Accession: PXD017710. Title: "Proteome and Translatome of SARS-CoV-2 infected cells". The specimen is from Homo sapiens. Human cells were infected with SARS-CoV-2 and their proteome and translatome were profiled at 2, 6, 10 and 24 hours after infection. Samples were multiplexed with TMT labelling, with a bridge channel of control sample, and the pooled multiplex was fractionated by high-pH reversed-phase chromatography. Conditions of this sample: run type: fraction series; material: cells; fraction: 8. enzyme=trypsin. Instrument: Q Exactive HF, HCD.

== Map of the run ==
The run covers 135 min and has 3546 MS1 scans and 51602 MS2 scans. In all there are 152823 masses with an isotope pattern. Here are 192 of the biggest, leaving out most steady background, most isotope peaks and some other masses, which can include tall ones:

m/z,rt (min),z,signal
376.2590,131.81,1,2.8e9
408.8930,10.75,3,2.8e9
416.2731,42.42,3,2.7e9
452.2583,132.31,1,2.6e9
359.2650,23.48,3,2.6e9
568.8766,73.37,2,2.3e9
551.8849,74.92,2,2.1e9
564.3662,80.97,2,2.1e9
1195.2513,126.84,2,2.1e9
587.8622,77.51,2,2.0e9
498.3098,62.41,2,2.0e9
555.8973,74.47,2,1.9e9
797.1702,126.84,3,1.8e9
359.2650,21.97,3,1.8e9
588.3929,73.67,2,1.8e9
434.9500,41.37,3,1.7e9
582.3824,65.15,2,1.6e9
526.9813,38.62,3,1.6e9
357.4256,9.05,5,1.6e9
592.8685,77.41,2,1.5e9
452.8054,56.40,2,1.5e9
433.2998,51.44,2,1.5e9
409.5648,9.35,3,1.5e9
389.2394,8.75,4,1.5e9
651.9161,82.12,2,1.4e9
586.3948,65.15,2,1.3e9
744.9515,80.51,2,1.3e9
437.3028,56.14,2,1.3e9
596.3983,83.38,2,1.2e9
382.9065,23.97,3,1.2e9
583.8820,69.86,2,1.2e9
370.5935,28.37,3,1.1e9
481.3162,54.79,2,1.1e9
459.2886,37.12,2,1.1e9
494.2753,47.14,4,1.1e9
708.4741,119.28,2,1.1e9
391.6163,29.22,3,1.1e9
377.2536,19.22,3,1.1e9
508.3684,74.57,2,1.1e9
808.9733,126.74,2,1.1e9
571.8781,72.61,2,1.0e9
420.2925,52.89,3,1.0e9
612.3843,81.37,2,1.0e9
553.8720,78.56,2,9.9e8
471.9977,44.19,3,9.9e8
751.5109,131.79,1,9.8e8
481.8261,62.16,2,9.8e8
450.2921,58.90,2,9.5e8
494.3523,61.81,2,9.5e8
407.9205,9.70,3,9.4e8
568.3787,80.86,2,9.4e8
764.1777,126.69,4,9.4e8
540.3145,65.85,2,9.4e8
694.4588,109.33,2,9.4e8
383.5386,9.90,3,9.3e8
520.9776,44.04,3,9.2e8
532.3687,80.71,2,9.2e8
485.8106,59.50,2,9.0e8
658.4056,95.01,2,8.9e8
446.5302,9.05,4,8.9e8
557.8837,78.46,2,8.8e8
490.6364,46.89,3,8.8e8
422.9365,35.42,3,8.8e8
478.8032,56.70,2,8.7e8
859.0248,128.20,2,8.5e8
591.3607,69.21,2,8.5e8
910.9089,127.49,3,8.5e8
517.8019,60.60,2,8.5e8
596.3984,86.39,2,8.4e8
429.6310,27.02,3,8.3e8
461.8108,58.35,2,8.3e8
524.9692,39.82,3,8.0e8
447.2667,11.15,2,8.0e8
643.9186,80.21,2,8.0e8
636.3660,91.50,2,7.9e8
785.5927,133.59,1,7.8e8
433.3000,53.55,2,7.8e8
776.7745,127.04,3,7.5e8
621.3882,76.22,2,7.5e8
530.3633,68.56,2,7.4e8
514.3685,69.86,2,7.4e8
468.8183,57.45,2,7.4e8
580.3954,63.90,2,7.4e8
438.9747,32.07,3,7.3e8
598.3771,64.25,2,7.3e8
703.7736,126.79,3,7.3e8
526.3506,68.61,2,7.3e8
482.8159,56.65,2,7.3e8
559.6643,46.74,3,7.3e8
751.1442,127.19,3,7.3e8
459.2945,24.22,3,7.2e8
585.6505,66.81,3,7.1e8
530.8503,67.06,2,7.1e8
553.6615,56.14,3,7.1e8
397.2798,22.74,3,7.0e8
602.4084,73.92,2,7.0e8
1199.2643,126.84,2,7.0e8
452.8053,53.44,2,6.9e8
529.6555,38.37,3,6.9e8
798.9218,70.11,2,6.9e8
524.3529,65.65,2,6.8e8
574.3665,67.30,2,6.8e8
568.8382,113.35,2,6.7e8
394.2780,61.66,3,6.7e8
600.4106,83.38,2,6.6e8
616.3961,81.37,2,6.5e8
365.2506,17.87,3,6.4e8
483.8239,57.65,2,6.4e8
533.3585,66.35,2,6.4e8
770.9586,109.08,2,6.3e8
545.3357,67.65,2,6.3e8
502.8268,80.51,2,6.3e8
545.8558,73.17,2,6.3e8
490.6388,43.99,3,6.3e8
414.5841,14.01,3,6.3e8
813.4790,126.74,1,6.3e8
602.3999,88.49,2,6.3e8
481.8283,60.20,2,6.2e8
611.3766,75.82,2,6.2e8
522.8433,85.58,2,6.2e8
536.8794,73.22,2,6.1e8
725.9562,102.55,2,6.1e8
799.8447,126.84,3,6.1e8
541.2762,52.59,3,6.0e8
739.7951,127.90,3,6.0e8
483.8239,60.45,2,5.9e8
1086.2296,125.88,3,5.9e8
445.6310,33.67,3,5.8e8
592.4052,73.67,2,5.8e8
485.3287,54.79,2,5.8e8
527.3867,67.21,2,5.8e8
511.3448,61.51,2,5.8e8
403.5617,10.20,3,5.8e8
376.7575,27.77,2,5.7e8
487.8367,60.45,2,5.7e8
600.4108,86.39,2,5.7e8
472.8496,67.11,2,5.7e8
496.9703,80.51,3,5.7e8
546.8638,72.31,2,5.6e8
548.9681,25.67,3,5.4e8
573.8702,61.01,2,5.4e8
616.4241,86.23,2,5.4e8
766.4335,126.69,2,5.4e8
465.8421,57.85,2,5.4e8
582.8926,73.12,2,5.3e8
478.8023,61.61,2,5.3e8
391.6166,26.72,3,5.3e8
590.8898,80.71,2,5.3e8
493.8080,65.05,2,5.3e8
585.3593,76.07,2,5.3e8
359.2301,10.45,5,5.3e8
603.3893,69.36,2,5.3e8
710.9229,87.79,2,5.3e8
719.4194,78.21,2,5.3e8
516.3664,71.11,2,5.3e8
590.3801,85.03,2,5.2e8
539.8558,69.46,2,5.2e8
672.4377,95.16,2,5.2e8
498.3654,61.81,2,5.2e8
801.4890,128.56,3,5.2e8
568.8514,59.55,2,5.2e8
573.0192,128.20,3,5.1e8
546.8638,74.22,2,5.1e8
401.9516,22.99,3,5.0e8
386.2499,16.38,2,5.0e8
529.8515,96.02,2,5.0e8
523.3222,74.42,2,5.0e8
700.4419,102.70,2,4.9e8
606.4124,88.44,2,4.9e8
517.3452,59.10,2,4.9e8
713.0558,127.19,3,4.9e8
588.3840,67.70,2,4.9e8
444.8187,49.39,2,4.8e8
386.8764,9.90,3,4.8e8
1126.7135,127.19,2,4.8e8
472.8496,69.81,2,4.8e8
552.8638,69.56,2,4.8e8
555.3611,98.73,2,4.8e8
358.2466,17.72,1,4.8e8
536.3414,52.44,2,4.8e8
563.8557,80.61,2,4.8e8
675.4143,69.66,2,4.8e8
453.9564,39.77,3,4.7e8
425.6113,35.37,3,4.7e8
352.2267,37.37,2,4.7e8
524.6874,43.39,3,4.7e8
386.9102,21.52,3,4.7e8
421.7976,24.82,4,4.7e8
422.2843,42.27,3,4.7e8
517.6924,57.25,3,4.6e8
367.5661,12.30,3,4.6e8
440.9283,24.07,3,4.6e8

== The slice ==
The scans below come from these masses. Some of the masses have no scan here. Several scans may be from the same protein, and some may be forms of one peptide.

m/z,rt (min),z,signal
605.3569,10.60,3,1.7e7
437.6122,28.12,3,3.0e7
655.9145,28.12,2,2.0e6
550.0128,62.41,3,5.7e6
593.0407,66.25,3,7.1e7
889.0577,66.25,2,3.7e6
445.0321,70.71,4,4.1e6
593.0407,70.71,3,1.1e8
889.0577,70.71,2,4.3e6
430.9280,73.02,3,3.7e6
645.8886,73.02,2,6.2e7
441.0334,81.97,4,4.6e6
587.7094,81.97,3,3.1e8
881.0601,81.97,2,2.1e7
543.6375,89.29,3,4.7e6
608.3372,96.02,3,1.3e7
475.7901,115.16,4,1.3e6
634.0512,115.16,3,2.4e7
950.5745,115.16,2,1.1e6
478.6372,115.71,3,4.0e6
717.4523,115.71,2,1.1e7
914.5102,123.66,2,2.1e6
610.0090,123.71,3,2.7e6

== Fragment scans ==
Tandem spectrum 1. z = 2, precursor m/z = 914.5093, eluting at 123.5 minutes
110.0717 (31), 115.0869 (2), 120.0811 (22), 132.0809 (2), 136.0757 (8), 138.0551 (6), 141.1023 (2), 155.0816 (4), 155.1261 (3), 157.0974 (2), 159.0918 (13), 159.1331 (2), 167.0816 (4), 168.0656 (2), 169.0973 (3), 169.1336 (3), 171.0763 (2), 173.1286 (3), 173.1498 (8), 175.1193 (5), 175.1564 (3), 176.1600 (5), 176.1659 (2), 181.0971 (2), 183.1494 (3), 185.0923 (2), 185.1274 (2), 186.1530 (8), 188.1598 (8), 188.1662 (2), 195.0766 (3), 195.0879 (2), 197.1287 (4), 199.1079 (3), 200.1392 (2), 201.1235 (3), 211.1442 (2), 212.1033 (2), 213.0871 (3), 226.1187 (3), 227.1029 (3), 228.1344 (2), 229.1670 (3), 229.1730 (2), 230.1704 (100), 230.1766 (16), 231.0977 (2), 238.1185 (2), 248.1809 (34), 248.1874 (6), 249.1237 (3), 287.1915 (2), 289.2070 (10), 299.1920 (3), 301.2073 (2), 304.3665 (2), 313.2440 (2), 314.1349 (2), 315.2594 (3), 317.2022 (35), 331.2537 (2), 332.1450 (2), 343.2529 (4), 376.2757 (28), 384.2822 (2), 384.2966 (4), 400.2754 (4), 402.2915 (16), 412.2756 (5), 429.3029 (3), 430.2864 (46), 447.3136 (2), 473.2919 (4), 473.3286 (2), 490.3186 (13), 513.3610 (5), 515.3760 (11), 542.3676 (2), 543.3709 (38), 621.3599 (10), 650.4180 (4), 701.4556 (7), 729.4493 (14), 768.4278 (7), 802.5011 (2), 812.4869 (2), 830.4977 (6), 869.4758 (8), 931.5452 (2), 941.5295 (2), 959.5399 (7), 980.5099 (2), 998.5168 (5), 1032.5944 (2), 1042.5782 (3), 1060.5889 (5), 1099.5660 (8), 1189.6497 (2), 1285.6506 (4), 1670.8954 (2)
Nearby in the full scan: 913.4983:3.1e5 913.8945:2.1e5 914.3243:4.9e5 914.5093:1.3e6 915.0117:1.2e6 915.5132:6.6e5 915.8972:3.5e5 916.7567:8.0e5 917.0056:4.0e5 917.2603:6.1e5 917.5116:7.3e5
Suggested sequence: [TMT6plex]-SLLWTETFMNK[TMT6plex] (confidence 99%)
Source protein: Integrin alpha-V (ITGAV, P06756)
Identified fragments:
120.0811 → imm. F
159.0918 → imm. W
213.0871 → int(TE-H2O)
230.1704 → whole tag
231.0977 → int(TE)
249.1237 → int(TF)
289.2070 → a1
314.1349 → int(TET-H2O)
317.2022 → b1
332.1450 → int(TET)
376.2757 → y1
402.2915 → a2
412.2756 → b2-H2O
430.2864 → b2
473.2919 → y2-NH3
490.3186 → y2
515.3760 → a3
543.3709 → b3
621.3599 → y3
701.4556 → a4
729.4493 → b4
768.4278 → y4
802.5011 → a5
812.4869 → b5-H2O
830.4977 → b5
869.4758 → y5
931.5452 → a6
941.5295 → b6-H2O
959.5399 → b6
980.5099 → y6-H2O
998.5168 → y6
1032.5944 → a7
1042.5782 → b7-H2O
1060.5889 → b7
1099.5660 → y7
1189.6497 → b8-H2O
1285.6506 → y8

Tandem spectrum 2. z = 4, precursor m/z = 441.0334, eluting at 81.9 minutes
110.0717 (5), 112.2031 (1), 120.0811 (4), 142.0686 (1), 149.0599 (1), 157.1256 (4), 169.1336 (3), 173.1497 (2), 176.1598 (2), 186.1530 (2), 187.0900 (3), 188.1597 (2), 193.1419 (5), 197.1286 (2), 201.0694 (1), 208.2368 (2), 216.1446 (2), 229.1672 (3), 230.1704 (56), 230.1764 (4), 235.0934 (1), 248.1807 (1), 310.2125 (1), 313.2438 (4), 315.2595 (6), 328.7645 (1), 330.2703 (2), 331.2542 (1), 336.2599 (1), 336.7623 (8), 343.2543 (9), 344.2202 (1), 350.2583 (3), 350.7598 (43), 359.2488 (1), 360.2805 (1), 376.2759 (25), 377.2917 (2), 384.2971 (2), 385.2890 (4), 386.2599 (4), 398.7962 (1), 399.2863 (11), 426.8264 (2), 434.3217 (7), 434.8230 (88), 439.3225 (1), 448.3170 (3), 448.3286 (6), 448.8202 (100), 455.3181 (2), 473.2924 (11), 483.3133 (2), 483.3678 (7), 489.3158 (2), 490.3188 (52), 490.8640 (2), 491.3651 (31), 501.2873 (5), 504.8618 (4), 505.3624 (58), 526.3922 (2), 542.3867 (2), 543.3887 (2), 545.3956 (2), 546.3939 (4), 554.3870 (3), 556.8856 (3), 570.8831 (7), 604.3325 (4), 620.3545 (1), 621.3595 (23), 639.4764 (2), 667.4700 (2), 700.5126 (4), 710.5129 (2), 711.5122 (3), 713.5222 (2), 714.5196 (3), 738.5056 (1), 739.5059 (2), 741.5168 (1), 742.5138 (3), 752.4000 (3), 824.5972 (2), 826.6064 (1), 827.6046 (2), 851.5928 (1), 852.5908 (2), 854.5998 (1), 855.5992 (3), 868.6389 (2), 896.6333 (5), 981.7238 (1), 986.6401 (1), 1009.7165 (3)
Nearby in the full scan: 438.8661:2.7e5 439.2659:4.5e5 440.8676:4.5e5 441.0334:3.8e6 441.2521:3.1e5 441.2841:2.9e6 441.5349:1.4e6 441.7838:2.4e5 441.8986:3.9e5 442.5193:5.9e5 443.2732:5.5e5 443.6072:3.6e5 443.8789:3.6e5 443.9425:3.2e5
Suggested sequence: [TMT6plex]-IK[TMT6plex]PVLMMNK[TMT6plex] (confidence 99%)
Source protein: Elongation factor 2 (EEF2, P13639)
Identified fragments:
169.1336 → int(PV-CO)
197.1286 → int(PV)
230.1704 → whole tag
310.2125 → int(PVL)
315.2595 → a1
343.2543 → b1
350.7598 → b2^2+
359.2488 → y1-NH3
376.2759 → y1
399.2863 → b3^2+
448.8202 → b4^2+
455.3181 → int(K[TMT6plex]P)
473.2924 → y2-NH3
490.3188 → y2
505.3624 → b5^2+
554.3870 → int(K[TMT6plex]PV)
570.8831 → b6^2+
604.3325 → y3-NH3
621.3595 → y3
667.4700 → int(K[TMT6plex]PVL)
700.5126 → b2
752.4000 → y4
868.6389 → a4
896.6333 → b4
981.7238 → a5
1009.7165 → b5

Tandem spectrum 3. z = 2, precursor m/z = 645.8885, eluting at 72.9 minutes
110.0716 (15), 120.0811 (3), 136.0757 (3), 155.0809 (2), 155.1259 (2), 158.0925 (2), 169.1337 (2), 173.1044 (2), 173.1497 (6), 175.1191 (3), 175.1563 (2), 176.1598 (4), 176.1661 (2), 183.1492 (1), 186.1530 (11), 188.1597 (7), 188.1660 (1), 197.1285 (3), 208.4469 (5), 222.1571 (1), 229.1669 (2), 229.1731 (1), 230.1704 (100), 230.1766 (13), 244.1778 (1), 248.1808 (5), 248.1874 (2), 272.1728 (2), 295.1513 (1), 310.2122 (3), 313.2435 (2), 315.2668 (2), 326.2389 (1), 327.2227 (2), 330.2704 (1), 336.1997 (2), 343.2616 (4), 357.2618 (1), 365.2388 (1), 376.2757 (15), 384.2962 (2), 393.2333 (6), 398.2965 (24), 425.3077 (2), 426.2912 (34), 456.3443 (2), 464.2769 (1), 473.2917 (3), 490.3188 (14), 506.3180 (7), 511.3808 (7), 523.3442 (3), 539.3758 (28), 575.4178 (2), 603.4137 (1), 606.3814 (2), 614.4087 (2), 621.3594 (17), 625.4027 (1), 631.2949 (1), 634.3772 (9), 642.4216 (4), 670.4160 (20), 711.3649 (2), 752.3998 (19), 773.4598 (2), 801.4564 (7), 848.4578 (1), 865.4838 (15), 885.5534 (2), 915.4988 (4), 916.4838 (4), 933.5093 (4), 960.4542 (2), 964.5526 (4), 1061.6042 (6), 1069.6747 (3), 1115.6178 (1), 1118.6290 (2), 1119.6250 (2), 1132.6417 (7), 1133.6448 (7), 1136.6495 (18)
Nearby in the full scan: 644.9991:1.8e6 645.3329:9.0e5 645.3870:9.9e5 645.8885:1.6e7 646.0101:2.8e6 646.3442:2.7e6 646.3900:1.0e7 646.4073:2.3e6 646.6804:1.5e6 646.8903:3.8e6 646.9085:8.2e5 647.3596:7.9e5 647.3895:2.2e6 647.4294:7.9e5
Compared with scan 2, this peptide measures about 470.34 Da lighter. The peaks in common include scan 2's y1, y2, y3 and y4. Moved by the same mass: that scan's b4 to 426.2912 (b2 here), b5 to 539.3758 (b3 here).
Suggested sequence: [TMT6plex]-PVLMMNK[TMT6plex] (confidence 99%)
Source protein: Elongation factor 2 (EEF2, P13639)
Identified fragments:
230.1704 → whole tag
327.2227 → b1
376.2757 → y1
398.2965 → a2
426.2912 → b2
473.2917 → y2-NH3
490.3188 → y2
511.3808 → a3
539.3758 → b3
621.3594 → y3
642.4216 → a4
670.4160 → b4
752.3998 → y4
773.4598 → a5
801.4564 → b5
848.4578 → y5-NH3
865.4838 → y5
915.4988 → b6
964.5526 → y6

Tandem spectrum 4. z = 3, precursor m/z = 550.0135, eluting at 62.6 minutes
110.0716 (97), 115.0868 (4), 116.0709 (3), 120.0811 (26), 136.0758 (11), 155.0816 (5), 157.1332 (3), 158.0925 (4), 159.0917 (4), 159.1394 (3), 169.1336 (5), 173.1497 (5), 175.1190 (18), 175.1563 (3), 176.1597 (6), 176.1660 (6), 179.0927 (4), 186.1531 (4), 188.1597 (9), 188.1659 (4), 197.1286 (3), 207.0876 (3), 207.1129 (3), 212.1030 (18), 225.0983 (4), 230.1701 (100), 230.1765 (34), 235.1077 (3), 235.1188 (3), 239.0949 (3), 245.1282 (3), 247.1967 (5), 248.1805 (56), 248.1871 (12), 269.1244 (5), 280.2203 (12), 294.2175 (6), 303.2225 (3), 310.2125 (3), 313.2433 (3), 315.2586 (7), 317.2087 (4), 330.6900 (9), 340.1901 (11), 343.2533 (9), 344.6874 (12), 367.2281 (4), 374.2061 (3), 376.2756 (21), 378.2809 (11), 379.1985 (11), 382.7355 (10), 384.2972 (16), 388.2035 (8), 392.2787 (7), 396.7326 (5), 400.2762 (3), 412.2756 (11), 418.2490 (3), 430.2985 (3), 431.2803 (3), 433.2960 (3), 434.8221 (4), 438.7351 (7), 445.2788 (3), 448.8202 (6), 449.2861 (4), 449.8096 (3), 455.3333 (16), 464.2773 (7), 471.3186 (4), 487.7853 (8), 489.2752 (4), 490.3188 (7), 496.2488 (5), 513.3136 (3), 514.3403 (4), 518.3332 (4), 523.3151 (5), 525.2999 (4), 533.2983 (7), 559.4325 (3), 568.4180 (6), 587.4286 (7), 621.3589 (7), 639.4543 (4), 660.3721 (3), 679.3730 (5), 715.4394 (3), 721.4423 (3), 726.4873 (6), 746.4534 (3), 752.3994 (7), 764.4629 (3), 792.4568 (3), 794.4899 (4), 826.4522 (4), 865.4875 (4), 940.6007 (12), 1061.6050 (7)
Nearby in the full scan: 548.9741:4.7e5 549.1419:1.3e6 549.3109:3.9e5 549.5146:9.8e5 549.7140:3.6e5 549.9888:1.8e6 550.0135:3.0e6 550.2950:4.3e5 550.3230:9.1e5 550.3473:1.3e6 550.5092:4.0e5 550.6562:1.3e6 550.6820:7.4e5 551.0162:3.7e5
Relative to scan 2, the neutral mass is about 113.09 Da lighter. Shared peaks include that scan's y1, y2, y3 and y4. Moved by the same mass, divided by the ion's charge: scan 2's b2 to 587.4286 (b1 here), b2^2+ to 294.2175 (b1^2+ here), b4^2+ to 392.2787 (b3^2+ here), b5^2+ to 448.8202 (b4^2+ here), b6^2+ to 514.3403 (b5^2+ here).
Suggested sequence: [TMT6plex]-K[TMT6plex]PVLMMNK[TMT6plex] (confidence 85%) or another sequence or form (confidence 15%)
Source protein: Elongation factor 2 (EEF2, P13639)
Identified fragments:
230.1701 → whole tag
294.2175 → b1^2+
376.2756 → y1
392.2787 → b3^2+
448.8202 → b4^2+
490.3188 → y2
514.3403 → b5^2+
559.4325 → a1
587.4286 → b1
621.3589 → y3
752.3994 → y4
865.4875 → y5
1061.6050 → y7

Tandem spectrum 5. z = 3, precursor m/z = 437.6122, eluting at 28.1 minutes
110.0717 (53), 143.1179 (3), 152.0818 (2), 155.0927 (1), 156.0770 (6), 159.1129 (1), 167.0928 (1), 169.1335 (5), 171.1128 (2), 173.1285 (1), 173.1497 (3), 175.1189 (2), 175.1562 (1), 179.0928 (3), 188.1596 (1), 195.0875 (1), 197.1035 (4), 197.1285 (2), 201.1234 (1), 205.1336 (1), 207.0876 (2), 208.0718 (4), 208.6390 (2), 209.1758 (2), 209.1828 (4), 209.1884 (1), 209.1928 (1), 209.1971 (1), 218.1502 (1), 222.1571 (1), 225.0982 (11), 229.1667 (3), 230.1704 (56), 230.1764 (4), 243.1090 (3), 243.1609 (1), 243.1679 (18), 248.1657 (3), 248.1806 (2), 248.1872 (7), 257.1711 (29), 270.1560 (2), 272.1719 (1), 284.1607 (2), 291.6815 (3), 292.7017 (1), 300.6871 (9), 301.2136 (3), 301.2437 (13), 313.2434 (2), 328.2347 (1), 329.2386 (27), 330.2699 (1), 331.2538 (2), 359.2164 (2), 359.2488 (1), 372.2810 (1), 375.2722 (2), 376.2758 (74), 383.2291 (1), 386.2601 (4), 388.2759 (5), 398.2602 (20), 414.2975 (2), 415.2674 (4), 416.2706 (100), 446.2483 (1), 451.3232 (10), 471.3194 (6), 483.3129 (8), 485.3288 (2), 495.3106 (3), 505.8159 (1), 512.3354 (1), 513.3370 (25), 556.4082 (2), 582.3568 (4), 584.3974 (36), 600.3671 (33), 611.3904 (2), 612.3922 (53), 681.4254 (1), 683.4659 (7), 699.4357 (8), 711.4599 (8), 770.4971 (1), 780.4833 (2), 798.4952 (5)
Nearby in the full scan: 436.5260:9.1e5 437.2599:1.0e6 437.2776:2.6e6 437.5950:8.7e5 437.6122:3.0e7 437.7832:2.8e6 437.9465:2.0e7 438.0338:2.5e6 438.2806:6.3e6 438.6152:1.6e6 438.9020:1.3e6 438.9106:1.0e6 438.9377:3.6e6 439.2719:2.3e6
Suggested sequence: [TMT6plex]-VSPVVSHK[TMT6plex] (confidence 99%)
Source protein: Integrin alpha-V (ITGAV, P06756)
Identified fragments:
110.0717 → imm. H
169.1335 → int(PV-CO)
197.1035 → int(SH-CO)
197.1285 → int(PV)
207.0876 → int(SH-H2O)
225.0982 → int(SH)
230.1704 → whole tag
257.1711 → y2^2+
284.1607 → int(SPV)
291.6815 → y3-H2O^2+
300.6871 → y3^2+
301.2437 → a1
329.2386 → b1
359.2488 → y1-NH3
376.2758 → y1
383.2291 → int(SPVV)
388.2759 → a2
398.2602 → b2-H2O
416.2706 → b2
485.3288 → a3
495.3106 → b3-H2O
513.3370 → y2
582.3568 → y3-H2O
584.3974 → a4
600.3671 → y3
612.3922 → b4
681.4254 → y4-H2O
683.4659 → a5
699.4357 → y4
711.4599 → b5
770.4971 → a6
780.4833 → b6-H2O
798.4952 → b6

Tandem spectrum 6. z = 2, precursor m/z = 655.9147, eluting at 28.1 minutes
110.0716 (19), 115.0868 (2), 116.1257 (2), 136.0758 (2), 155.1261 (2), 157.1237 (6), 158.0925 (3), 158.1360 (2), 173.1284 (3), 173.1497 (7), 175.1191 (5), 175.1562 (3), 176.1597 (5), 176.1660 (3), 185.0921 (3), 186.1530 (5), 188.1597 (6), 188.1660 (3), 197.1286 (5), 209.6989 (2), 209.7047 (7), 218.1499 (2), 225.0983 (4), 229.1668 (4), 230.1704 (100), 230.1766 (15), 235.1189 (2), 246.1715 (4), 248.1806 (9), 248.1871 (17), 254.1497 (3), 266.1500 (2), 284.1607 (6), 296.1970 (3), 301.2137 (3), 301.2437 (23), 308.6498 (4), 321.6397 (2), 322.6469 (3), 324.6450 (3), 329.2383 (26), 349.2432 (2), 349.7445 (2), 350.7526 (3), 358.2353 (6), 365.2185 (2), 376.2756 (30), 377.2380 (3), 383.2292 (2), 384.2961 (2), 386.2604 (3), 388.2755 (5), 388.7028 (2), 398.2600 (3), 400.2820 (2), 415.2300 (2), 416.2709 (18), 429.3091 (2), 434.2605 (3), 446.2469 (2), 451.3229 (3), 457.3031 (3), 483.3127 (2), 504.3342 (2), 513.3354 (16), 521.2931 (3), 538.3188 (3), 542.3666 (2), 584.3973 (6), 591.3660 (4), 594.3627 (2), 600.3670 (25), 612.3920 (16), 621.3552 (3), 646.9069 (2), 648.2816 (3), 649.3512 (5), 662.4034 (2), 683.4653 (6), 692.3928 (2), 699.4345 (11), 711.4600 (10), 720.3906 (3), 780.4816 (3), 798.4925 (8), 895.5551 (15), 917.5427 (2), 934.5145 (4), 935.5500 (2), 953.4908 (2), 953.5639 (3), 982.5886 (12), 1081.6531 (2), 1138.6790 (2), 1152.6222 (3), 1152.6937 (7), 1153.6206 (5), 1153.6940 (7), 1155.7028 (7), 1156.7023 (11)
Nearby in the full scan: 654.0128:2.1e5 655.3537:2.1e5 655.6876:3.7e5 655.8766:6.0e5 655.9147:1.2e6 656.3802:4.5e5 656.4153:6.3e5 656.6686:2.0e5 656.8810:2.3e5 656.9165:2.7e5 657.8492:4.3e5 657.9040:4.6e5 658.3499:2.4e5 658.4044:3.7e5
Same neutral mass as scan 5, in a different charge state and at about the same time. The peaks in common include that scan's b2, b4, b5, b6, y1, y2, y3 and y4.
Suggested sequence: [TMT6plex]-VSPVVSHK[TMT6plex] (confidence 99%)
Source protein: Integrin alpha-V (ITGAV, P06756)
Identified fragments:
110.0716 → imm. H
230.1704 → whole tag
266.1500 → int(SPV-H2O)
284.1607 → int(SPV)
296.1970 → int(PVV)
301.2437 → a1
329.2383 → b1
376.2756 → y1
383.2292 → int(SPVV)
388.2755 → a2
398.2600 → b2-H2O
416.2709 → b2
513.3354 → y2
584.3973 → a4
600.3670 → y3
612.3920 → b4
646.9069 → parent-H2O^2+
683.4653 → a5
699.4345 → y4
711.4600 → b5
780.4816 → b6-H2O
798.4925 → b6
895.5551 → y6
917.5427 → b7-H2O
935.5500 → b7
982.5886 → y7

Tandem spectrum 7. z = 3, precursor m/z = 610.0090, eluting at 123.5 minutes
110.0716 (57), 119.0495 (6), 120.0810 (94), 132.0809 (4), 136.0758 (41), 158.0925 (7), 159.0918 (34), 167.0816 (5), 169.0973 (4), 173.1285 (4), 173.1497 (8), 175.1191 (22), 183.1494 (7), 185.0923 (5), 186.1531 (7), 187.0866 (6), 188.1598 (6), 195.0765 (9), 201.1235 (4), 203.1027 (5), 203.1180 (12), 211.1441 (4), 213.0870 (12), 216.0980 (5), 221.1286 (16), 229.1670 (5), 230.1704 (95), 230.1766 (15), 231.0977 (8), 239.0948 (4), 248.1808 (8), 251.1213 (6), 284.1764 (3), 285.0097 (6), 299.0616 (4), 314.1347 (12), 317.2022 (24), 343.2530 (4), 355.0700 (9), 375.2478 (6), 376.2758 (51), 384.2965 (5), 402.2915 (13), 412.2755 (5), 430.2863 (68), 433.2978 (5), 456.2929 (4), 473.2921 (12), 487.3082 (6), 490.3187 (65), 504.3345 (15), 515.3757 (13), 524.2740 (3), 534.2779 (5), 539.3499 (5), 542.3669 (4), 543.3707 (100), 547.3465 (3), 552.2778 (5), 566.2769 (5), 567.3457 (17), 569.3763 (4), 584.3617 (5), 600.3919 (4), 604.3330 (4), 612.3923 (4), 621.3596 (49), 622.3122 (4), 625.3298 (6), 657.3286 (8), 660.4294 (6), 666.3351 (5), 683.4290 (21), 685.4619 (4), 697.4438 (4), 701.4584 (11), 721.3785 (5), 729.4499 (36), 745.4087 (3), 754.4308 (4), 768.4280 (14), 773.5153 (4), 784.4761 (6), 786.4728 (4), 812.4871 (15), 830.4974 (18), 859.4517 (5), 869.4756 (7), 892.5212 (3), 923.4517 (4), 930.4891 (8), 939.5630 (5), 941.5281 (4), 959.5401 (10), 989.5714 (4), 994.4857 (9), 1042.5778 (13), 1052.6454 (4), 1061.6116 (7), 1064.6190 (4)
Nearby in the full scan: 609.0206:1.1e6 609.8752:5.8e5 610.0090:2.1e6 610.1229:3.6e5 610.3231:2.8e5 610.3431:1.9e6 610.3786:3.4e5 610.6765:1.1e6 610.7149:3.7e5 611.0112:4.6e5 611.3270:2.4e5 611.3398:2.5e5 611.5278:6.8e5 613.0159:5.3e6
The same neutral mass as scan 1, in a different charge state and at about the same time. Shared peaks include scan 1's b4, b5, b6, y1, y2, y3, y4 and y5.
Suggested sequence: [TMT6plex]-SLLWTETFMNK[TMT6plex] (confidence 99%)
Source protein: Integrin alpha-V (ITGAV, P06756)
Identified fragments:
120.0810 → imm. F
159.0918 → imm. W
203.1027 → int(TE-CO)
213.0870 → int(TE-H2O)
230.1704 → whole tag
231.0977 → int(TE)
317.2022 → b1
376.2758 → y1
402.2915 → a2
412.2755 → b2-H2O
430.2863 → b2
473.2921 → y2-NH3
490.3187 → y2
515.3757 → a3
543.3707 → b3
604.3330 → parent-NH3^3+
621.3596 → y3
701.4584 → a4
729.4499 → b4
768.4280 → y4
812.4871 → b5-H2O
830.4974 → b5
869.4756 → y5
941.5281 → b6-H2O
959.5401 → b6
1042.5778 → b7-H2O
Apparently also in the isolation window: [TMT6plex]-LSHPLLEQLLPALR, 3+, precursor 610.38. Ions: y1 175.1191, y4 456.2929, b3 567.3457, y5 569.3763, y8 939.5630, y9 1052.6454

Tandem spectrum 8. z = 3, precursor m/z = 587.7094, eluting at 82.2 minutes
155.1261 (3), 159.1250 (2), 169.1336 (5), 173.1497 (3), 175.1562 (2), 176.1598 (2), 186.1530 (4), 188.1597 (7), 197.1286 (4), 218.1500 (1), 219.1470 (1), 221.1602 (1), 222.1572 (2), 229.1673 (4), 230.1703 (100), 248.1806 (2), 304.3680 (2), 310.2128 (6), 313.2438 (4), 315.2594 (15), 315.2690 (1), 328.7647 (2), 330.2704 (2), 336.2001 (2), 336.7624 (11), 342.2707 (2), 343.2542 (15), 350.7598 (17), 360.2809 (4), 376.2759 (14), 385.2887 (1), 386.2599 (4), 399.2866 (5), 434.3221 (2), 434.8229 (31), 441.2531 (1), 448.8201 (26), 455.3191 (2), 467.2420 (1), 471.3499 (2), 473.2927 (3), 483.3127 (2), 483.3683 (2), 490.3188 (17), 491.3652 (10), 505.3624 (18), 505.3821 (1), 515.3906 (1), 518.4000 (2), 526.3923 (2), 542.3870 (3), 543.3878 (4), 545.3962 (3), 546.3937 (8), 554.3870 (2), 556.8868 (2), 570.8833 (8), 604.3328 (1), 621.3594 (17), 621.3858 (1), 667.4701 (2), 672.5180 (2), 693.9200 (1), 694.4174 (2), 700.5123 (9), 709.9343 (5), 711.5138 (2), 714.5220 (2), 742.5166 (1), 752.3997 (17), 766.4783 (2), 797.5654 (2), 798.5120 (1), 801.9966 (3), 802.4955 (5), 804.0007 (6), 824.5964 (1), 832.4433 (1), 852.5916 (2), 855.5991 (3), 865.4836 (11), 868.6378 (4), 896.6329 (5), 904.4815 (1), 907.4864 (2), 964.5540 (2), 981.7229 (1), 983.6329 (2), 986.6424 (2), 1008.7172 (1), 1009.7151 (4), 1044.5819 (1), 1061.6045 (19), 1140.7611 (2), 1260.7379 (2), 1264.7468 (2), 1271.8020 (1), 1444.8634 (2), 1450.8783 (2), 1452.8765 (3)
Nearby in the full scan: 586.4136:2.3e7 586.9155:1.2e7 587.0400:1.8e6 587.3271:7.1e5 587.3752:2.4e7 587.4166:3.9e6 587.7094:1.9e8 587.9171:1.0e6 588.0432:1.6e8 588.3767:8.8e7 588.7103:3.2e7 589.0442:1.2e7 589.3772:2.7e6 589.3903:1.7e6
Same neutral mass as scan 2, in a different charge state and at about the same time. The peaks in common include that scan's b4^2+, b5, b5^2+, b6^2+, y1, y2, y3 and y4.
Suggested sequence: [TMT6plex]-IK[TMT6plex]PVLMMNK[TMT6plex] (confidence 99%)
Source protein: Elongation factor 2 (EEF2, P13639)
Identified fragments:
169.1336 → int(PV-CO)
197.1286 → int(PV)
230.1703 → whole tag
310.2128 → int(PVL)
315.2594 → a1
343.2542 → b1
350.7598 → b2^2+
376.2759 → y1
399.2866 → b3^2+
441.2531 → int(PVLM)
448.8201 → b4^2+
455.3191 → int(K[TMT6plex]P)
473.2927 → y2-NH3
490.3188 → y2
505.3624 → b5^2+
554.3870 → int(K[TMT6plex]PV)
570.8833 → b6^2+
604.3328 → y3-NH3
621.3594 → y3
667.4701 → int(K[TMT6plex]PVL)
672.5180 → a2
700.5123 → b2
709.9343 → y8^2+
752.3997 → y4
797.5654 → b3
865.4836 → y5
868.6378 → a4
896.6329 → b4
964.5540 → y6
981.7229 → a5
1009.7151 → b5
1044.5819 → y7-NH3
1061.6045 → y7
1140.7611 → b6
1271.8020 → b7

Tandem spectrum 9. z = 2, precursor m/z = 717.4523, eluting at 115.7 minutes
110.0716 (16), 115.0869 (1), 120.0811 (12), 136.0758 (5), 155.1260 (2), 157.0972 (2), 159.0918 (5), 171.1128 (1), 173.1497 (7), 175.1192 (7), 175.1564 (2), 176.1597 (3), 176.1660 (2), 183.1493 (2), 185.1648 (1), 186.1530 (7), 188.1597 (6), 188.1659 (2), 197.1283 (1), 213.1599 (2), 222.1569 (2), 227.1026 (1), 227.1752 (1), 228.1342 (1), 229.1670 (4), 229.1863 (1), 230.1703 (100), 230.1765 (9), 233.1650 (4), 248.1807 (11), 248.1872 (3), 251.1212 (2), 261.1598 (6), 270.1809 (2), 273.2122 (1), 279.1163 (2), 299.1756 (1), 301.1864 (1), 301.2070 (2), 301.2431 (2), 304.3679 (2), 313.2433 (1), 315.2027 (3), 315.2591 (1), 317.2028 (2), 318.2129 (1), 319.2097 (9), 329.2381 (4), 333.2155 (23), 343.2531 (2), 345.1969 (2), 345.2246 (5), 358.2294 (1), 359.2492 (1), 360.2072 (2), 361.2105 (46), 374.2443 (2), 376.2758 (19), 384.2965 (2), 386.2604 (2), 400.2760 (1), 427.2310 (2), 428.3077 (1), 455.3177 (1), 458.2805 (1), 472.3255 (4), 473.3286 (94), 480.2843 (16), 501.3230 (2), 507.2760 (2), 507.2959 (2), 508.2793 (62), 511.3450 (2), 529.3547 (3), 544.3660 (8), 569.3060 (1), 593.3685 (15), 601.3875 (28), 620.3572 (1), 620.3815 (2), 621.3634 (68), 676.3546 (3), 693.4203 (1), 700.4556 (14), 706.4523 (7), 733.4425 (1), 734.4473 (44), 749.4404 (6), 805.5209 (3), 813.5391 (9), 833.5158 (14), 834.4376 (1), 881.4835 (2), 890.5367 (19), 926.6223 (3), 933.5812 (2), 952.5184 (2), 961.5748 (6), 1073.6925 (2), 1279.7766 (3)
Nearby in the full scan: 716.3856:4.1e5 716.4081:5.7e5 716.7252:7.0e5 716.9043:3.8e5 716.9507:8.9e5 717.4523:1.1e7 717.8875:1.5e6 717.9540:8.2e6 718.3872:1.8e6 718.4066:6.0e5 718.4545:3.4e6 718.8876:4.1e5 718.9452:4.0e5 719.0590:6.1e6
Suggested sequence: [TMT6plex]-MFLLVGAPK[TMT6plex] (confidence 99%)
Source protein: Integrin alpha-V (ITGAV, P06756)
Identified fragments:
120.0811 → imm. F
157.0972 → int(VG)
185.1648 → int(LV-CO)
213.1599 → int(LV)
227.1752 → int(LL)
228.1342 → int(VGA)
230.1703 → whole tag
233.1650 → int(FL-CO)
261.1598 → int(FL)
270.1809 → int(LVG)
333.2155 → a1
359.2492 → y1-NH3
361.2105 → b1
374.2443 → int(FLL)
376.2758 → y1
455.3177 → y2-H2O
473.3286 → y2
480.2843 → a2
508.2793 → b2
544.3660 → y3
593.3685 → a3
601.3875 → y4
621.3634 → b3
700.4556 → y5
706.4523 → a4
734.4473 → b4
805.5209 → a5
813.5391 → y6
833.5158 → b5
890.5367 → b6
926.6223 → y7
933.5812 → a7
961.5748 → b7
1073.6925 → y8

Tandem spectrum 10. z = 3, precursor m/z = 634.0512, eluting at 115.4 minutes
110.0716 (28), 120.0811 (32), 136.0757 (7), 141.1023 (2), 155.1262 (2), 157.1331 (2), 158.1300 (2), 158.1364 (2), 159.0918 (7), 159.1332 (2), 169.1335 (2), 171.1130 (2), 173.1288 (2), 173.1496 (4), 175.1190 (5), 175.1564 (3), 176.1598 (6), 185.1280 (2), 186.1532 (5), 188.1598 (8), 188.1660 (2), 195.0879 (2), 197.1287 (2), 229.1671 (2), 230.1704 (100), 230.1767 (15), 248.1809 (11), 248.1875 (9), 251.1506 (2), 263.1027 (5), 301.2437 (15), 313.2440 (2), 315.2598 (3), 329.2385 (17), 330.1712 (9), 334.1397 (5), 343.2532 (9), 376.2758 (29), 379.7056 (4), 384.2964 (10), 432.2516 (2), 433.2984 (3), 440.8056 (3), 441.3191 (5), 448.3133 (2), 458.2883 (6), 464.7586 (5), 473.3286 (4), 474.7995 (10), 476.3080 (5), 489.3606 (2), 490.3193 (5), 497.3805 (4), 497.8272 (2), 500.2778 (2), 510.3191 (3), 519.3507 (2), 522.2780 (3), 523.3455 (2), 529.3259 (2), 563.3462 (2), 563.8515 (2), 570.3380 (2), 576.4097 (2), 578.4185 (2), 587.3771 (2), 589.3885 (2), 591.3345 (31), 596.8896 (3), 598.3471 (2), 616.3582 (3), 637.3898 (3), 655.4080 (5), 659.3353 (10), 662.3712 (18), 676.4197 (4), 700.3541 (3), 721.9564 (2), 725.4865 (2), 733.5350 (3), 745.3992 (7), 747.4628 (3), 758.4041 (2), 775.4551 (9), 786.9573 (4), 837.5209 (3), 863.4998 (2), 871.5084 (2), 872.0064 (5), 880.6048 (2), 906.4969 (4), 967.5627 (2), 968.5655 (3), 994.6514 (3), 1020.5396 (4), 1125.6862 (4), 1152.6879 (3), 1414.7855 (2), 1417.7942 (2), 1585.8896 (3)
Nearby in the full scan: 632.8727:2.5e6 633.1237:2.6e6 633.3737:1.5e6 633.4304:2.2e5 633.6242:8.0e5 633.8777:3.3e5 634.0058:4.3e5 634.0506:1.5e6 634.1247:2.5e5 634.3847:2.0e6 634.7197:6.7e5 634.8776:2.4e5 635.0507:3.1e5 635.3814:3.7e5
Suggested sequence: [TMT6plex]-VFDAIMNFK[TMT6plex]K[TMT6plex] (confidence 99%)
Source protein: Elongation factor 2 (EEF2, P13639)
Identified fragments:
120.0811 → imm. F
230.1704 → whole tag
301.2437 → a1
329.2385 → b1
334.1397 → int(FDA)
376.2758 → y1
440.8056 → y3^2+
448.3133 → a2
476.3080 → b2
497.8272 → y4^2+
563.3462 → y5^2+
563.8515 → y5^2+ 13C
591.3345 → b3
655.4080 → y7^2+
662.3712 → b4
733.5350 → y2
747.4628 → a5
775.4551 → b5
880.6048 → y3
906.4969 → b6
994.6514 → y4
1020.5396 → b7
1125.6862 → y5

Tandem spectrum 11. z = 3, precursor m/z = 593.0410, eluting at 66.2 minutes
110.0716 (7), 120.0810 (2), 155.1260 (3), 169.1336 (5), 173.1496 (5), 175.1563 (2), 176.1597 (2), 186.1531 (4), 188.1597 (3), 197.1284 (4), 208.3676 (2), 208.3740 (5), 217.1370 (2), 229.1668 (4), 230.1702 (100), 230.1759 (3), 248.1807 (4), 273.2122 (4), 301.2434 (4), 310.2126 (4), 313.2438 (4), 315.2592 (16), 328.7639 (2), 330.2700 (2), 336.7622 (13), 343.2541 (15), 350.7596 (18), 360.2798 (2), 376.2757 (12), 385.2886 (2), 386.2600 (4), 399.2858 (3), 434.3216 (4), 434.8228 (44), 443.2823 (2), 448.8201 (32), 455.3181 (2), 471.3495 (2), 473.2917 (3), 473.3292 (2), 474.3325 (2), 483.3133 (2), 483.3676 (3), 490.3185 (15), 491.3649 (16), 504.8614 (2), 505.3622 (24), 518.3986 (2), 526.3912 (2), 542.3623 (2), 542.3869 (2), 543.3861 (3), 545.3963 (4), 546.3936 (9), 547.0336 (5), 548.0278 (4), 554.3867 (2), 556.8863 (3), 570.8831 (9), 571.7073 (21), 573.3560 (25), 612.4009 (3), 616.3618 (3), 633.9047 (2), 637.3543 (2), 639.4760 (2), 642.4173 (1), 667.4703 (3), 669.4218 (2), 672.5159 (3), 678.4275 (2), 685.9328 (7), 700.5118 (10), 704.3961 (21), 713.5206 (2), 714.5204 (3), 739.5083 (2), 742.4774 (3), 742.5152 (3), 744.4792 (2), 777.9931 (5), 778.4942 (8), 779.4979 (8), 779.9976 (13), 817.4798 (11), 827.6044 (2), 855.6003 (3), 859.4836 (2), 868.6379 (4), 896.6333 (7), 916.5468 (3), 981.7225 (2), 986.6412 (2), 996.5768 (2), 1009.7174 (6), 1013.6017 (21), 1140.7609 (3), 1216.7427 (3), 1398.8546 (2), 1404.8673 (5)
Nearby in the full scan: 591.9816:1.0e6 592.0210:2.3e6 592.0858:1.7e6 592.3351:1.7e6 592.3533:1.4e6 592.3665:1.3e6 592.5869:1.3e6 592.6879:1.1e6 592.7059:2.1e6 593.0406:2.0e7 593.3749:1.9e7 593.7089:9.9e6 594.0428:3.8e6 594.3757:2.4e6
Relative to scan 8, the neutral mass is about 15.99 Da heavier. Shared peaks include that scan's b4, b4^2+, b5, b5^2+, b6, b6^2+, y1 and y2. Shifted by that mass: that scan's y3 to 637.3543.
Suggested sequence: [TMT6plex]-IK[TMT6plex]PVLMM[Oxidation]NK[TMT6plex] (confidence 99%)
Source protein: Elongation factor 2 (EEF2, P13639)
Identified fragments:
230.1702 → whole tag
310.2126 → int(PVL)
315.2592 → a1
343.2541 → b1
350.7596 → b2^2+
376.2757 → y1
399.2858 → b3^2+
448.8201 → b4^2+
473.2917 → y2-NH3
490.3185 → y2
505.3622 → b5^2+
554.3867 → int(K[TMT6plex]PV)
570.8831 → b6^2+
571.7073 → parent-CH4SO^3+
573.3560 → y3-CH4SO
637.3543 → y3
667.4703 → int(K[TMT6plex]PVL)
672.5159 → a2
700.5118 → b2
704.3961 → y4-CH4SO
817.4798 → y5-CH4SO
868.6379 → a4
896.6333 → b4
916.5468 → y6-CH4SO
981.7225 → a5
1009.7174 → b5
1013.6017 → y7-CH4SO
1140.7609 → b6

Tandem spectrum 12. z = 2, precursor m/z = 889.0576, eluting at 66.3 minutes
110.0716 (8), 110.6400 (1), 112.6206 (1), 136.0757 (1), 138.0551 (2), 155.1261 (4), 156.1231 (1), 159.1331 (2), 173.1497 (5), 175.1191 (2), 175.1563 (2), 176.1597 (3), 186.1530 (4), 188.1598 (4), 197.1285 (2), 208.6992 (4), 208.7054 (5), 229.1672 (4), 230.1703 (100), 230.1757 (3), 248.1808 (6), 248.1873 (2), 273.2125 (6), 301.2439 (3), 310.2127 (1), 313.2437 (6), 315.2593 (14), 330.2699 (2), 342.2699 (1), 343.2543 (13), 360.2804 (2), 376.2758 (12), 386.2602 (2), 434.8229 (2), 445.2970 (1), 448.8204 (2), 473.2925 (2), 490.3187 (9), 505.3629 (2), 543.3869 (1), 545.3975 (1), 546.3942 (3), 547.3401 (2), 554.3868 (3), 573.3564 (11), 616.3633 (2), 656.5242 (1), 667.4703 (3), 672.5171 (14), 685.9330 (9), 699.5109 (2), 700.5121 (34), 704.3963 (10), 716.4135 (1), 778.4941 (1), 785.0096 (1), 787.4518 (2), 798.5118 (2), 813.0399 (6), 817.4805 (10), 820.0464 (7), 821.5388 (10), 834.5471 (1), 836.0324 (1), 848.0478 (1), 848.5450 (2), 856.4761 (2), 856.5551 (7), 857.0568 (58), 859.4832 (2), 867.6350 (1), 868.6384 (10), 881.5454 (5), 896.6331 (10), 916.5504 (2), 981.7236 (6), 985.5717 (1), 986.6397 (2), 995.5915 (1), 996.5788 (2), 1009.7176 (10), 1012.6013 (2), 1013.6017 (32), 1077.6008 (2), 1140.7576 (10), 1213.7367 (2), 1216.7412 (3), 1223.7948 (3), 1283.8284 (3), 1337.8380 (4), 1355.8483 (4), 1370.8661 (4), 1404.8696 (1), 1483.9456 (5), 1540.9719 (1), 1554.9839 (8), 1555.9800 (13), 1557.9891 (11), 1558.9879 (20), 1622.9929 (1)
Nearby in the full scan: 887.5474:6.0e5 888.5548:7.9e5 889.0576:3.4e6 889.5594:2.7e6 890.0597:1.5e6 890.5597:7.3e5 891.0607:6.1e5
The same neutral mass as scan 11, at another charge and at about the same time. The peaks in common include scan 11's b2, b4, b4^2+, b5, b5^2+, b6, y1 and y2.
Suggested sequence: [TMT6plex]-IK[TMT6plex]PVLMM[Oxidation]NK[TMT6plex] (confidence 95%)
Source protein: Elongation factor 2 (EEF2, P13639)
Identified fragments:
230.1703 → whole tag
310.2127 → int(PVL)
315.2593 → a1
343.2543 → b1
376.2758 → y1
448.8204 → b4^2+
473.2925 → y2-NH3
490.3187 → y2
505.3629 → b5^2+
554.3868 → int(K[TMT6plex]PV)
573.3564 → y3-CH4SO
667.4703 → int(K[TMT6plex]PVL)
672.5171 → a2
700.5121 → b2
704.3963 → y4-CH4SO
817.4805 → y5-CH4SO
857.0568 → parent-CH4SO^2+
868.6384 → a4
896.6331 → b4
916.5504 → y6-CH4SO
981.7236 → a5
1009.7176 → b5
1013.6017 → y7-CH4SO
1077.6008 → y7
1140.7576 → b6
1223.7948 → b7-CH4SO
1337.8380 → b8-CH4SO
1370.8661 → y8-CH4SO

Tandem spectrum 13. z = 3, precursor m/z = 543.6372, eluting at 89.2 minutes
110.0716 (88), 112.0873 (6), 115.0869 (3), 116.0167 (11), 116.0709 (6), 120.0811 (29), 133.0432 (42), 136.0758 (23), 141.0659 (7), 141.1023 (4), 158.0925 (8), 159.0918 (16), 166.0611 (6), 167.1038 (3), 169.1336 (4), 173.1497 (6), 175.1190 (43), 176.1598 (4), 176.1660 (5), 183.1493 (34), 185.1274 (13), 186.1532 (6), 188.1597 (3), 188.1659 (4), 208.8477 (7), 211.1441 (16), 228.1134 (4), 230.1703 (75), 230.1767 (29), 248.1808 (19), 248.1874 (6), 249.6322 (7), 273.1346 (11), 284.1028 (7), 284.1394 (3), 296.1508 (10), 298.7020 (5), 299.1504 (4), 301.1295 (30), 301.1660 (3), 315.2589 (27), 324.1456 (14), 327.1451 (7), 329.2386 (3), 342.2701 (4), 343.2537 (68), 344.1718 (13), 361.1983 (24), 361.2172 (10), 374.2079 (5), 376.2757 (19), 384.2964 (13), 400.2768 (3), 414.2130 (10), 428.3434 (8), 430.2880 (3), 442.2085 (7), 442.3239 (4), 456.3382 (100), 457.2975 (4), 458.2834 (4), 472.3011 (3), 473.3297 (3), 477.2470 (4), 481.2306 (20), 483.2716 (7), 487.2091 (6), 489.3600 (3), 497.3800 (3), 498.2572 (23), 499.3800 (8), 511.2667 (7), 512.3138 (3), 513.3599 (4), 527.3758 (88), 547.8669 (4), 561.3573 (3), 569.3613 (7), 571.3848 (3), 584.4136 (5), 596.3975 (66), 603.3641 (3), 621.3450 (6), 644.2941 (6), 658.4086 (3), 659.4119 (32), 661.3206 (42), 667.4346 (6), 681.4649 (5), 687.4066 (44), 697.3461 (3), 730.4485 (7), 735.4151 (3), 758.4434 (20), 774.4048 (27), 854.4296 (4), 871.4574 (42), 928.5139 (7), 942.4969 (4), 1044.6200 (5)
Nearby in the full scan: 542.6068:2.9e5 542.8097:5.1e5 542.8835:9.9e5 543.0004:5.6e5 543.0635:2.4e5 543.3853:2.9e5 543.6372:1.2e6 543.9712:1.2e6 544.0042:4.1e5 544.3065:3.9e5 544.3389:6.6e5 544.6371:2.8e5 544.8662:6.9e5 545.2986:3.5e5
Suggested sequence: [TMT6plex]-ILAC[Carbamidomethyl]APLYHWR (confidence 99%)
Source protein: Integrin alpha-V (ITGAV, P06756)
Identified fragments:
110.0716 → imm. H
112.0873 → imm. R-NH3
133.0432 → imm. C(cam)
136.0758 → imm. Y
158.0925 → y1-NH3
159.0918 → imm. W
175.1190 → y1
183.1493 → int(PL-CO)
185.1274 → int(LA)
211.1441 → int(PL)
230.1703 → whole tag
249.6322 → y3^2+
273.1346 → int(YH-CO)
296.1508 → int(HW-CO)
301.1295 → int(YH)
315.2589 → a1
324.1456 → int(HW)
343.2537 → b1
344.1718 → y2-NH3
361.1983 → y2
374.2079 → int(PLY)
414.2130 → int(LYH)
428.3434 → a2
442.2085 → int(C[Carbamidomethyl]APL)
456.3382 → b2
481.2306 → y3-NH3
487.2091 → int(YHW)
498.2572 → y3
499.3800 → a3
511.2667 → int(PLYH)
527.3758 → b3
644.2941 → y4-NH3
659.4119 → a4
661.3206 → y4
687.4066 → b4
697.3461 → int(PLYHW)
730.4485 → a5
758.4434 → b5
774.4048 → y5
854.4296 → y6-NH3
871.4574 → y6
942.4969 → y7

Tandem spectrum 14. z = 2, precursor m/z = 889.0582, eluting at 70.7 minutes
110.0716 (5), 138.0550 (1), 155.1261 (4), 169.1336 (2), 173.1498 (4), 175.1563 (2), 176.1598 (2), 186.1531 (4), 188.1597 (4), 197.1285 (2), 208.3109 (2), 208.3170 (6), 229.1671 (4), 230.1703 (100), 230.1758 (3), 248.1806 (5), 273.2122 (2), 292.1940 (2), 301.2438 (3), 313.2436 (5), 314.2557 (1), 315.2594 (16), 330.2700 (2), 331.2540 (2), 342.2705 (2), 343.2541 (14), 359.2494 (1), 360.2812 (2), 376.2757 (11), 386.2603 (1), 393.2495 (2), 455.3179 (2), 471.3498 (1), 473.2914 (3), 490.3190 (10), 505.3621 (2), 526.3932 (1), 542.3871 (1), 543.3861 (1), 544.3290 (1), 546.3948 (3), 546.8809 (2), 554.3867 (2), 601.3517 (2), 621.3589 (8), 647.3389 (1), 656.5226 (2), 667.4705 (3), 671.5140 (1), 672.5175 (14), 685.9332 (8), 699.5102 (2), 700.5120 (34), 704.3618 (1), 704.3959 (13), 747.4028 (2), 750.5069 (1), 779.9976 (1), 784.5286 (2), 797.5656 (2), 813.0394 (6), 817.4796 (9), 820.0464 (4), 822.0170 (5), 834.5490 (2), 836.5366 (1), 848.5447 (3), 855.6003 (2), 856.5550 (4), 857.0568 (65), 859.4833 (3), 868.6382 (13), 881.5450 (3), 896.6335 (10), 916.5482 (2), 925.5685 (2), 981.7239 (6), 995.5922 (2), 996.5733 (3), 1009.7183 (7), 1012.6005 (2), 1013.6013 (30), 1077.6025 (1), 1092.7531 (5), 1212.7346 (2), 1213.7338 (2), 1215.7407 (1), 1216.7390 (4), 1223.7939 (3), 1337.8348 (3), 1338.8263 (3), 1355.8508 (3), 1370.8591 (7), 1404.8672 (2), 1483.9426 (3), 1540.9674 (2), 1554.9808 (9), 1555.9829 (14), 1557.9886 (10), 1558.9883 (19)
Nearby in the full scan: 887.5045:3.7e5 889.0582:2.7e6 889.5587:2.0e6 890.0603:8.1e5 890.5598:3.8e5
Same neutral mass as scan 11, at another charge, but 5 min later. A modification may sit on another residue here, which would move the fragments between the two sites. Recurring here: that scan's b1, b2, b4, b5, b5^2+, y1 and y2.
Suggested sequence: [TMT6plex]-IK[TMT6plex]PVLM[Oxidation]MNK[TMT6plex] (confidence 98%)
Source protein: Elongation factor 2 (EEF2, P13639)
Identified fragments:
230.1703 → whole tag
315.2594 → a1
343.2541 → b1
359.2494 → y1-NH3
376.2757 → y1
473.2914 → y2-NH3
490.3190 → y2
505.3621 → b5^2+
554.3867 → int(K[TMT6plex]PV)
621.3589 → y3
667.4705 → int(K[TMT6plex]PVL)
672.5175 → a2
700.5120 → b2
704.3959 → y4-CH4SO
797.5656 → b3
817.4796 → y5-CH4SO
857.0568 → parent-CH4SO^2+
868.6382 → a4
896.6335 → b4
916.5482 → y6-CH4SO
981.7239 → a5
1009.7183 → b5
1013.6013 → y7-CH4SO
1077.6025 → y7
1092.7531 → b6-CH4SO
1223.7939 → b7-CH4SO
1337.8348 → b8-CH4SO
1370.8591 → y8-CH4SO

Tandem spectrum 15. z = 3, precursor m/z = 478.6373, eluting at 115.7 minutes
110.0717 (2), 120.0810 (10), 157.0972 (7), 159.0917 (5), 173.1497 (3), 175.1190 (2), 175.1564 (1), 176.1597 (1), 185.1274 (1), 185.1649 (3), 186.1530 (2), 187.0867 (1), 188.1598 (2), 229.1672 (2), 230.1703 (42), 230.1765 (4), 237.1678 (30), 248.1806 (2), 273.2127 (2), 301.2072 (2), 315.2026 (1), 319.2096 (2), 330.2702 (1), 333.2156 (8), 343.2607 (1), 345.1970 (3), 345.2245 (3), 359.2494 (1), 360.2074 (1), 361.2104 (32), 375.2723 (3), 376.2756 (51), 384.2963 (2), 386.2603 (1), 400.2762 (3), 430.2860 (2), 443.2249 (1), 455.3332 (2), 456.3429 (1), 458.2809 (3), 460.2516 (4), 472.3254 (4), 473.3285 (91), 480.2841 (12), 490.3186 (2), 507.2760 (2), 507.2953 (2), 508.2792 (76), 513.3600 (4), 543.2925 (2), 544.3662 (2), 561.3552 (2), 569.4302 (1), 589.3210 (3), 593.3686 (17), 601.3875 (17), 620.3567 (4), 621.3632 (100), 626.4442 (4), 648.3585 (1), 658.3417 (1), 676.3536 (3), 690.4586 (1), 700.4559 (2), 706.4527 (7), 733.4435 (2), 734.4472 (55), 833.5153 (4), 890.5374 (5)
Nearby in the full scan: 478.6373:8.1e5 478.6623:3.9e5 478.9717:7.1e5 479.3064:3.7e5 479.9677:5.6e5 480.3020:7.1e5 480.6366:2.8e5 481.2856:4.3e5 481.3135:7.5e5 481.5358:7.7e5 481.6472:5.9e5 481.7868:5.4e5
The same neutral mass as scan 9, in a different charge state and at about the same time. Shared peaks include that scan's b4, b5, b6, y1, y2, y3, y4 and y5.
Suggested sequence: [TMT6plex]-MFLLVGAPK[TMT6plex] (confidence 99%)
Source protein: Integrin alpha-V (ITGAV, P06756)
Identified fragments:
120.0810 → imm. F
157.0972 → int(VG)
230.1703 → whole tag
237.1678 → y2^2+
333.2156 → a1
359.2494 → y1-NH3
361.2104 → b1
376.2756 → y1
473.3285 → y2
480.2841 → a2
508.2792 → b2
544.3662 → y3
593.3686 → a3
601.3875 → y4
621.3632 → b3
700.4559 → y5
706.4527 → a4
734.4472 → b4
833.5153 → b5
890.5374 → b6

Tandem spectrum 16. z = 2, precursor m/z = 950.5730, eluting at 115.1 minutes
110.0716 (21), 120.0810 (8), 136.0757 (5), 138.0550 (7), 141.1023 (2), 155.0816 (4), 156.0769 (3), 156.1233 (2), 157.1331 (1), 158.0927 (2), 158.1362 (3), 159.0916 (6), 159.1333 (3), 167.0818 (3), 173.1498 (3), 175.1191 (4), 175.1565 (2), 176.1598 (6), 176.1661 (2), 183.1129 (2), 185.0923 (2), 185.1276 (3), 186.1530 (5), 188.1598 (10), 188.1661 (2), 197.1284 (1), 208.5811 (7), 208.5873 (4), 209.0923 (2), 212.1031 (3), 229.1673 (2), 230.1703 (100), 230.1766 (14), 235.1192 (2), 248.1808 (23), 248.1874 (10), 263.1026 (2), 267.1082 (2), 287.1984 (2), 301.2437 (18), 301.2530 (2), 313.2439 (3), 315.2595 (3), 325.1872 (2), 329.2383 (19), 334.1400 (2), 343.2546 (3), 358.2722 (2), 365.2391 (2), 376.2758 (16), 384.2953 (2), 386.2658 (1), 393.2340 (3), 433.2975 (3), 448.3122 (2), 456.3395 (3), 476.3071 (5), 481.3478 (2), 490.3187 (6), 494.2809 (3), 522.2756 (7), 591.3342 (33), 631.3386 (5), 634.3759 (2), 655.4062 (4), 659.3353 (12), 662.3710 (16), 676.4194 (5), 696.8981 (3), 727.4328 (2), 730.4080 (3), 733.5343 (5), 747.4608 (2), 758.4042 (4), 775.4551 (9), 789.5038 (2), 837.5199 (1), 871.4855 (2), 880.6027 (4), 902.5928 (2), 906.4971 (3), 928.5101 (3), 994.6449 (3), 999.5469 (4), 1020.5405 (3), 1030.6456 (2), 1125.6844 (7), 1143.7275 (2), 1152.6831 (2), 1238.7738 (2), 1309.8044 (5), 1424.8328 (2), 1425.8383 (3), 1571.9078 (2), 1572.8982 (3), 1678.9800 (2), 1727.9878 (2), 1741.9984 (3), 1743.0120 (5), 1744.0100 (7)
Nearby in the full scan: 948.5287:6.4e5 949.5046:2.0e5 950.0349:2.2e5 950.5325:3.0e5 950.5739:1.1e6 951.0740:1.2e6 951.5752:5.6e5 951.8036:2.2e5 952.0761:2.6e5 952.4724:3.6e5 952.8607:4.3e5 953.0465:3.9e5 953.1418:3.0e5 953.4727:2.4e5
The same neutral mass as scan 10, in a different charge state and at about the same time. Recurring here: that scan's b6, b7, y1, y2, y3, y4, y5 and y7^2+.
Suggested sequence: [TMT6plex]-VFDAIMNFK[TMT6plex]K[TMT6plex] (confidence 99%)
Source protein: Elongation factor 2 (EEF2, P13639)
Identified fragments:
120.0810 → imm. F
230.1703 → whole tag
301.2437 → a1
329.2383 → b1
334.1400 → int(FDA)
376.2758 → y1
448.3122 → a2
476.3071 → b2
591.3342 → b3
634.3759 → a4
655.4062 → y7^2+
662.3710 → b4
733.5343 → y2
747.4608 → a5
775.4551 → b5
880.6027 → y3
906.4971 → b6
994.6449 → y4
1020.5405 → b7
1125.6844 → y5
1238.7738 → y6
1309.8044 → y7
1424.8328 → y8
1425.8383 → y8 13C
1571.9078 → y9
1572.8982 → y9 13C

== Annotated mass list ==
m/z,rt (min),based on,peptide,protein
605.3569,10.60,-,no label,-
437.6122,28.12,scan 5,[TMT6plex]-VSPVVSHK[TMT6plex],ITGAV
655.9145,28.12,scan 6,[TMT6plex]-VSPVVSHK[TMT6plex],ITGAV
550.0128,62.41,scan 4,[TMT6plex]-K[TMT6plex]PVLMMNK[TMT6plex],EEF2
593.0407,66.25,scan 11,[TMT6plex]-IK[TMT6plex]PVLMM[Oxidation]NK[TMT6plex],EEF2
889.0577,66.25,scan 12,[TMT6plex]-IK[TMT6plex]PVLMM[Oxidation]NK[TMT6plex],EEF2
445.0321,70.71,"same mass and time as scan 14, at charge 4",[TMT6plex]-IK[TMT6plex]PVLM[Oxidation]MNK[TMT6plex],EEF2
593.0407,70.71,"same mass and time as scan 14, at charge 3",[TMT6plex]-IK[TMT6plex]PVLM[Oxidation]MNK[TMT6plex],EEF2
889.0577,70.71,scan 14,[TMT6plex]-IK[TMT6plex]PVLM[Oxidation]MNK[TMT6plex],EEF2
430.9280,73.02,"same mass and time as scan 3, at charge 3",[TMT6plex]-PVLMMNK[TMT6plex],EEF2
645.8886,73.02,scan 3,[TMT6plex]-PVLMMNK[TMT6plex],EEF2
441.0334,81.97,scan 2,[TMT6plex]-IK[TMT6plex]PVLMMNK[TMT6plex],EEF2
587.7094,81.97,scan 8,[TMT6plex]-IK[TMT6plex]PVLMMNK[TMT6plex],EEF2
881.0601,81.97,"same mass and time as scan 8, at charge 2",[TMT6plex]-IK[TMT6plex]PVLMMNK[TMT6plex],EEF2
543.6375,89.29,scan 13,[TMT6plex]-ILAC[Carbamidomethyl]APLYHWR,ITGAV
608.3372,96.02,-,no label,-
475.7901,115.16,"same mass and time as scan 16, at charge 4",[TMT6plex]-VFDAIMNFK[TMT6plex]K[TMT6plex],EEF2
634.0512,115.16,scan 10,[TMT6plex]-VFDAIMNFK[TMT6plex]K[TMT6plex],EEF2
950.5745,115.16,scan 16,[TMT6plex]-VFDAIMNFK[TMT6plex]K[TMT6plex],EEF2
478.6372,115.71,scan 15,[TMT6plex]-MFLLVGAPK[TMT6plex],ITGAV
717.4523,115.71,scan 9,[TMT6plex]-MFLLVGAPK[TMT6plex],ITGAV
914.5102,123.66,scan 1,[TMT6plex]-SLLWTETFMNK[TMT6plex],ITGAV
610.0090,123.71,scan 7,[TMT6plex]-SLLWTETFMNK[TMT6plex],ITGAV

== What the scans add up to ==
- Scans 1, 5, 6, 7, 9, 13 and 15: 4 peptides of Integrin alpha-V (ITGAV, P06756). These scans cover residues 64-72, 135-145, 756-763 and 931-941 of its 1048 residues.
- Scans 2, 3, 4, 8, 10, 11, 12, 14 and 16: 4 peptides of Elongation factor 2 (EEF2, P13639). These scans cover residues 151-159 and 300-309 of its 858 residues.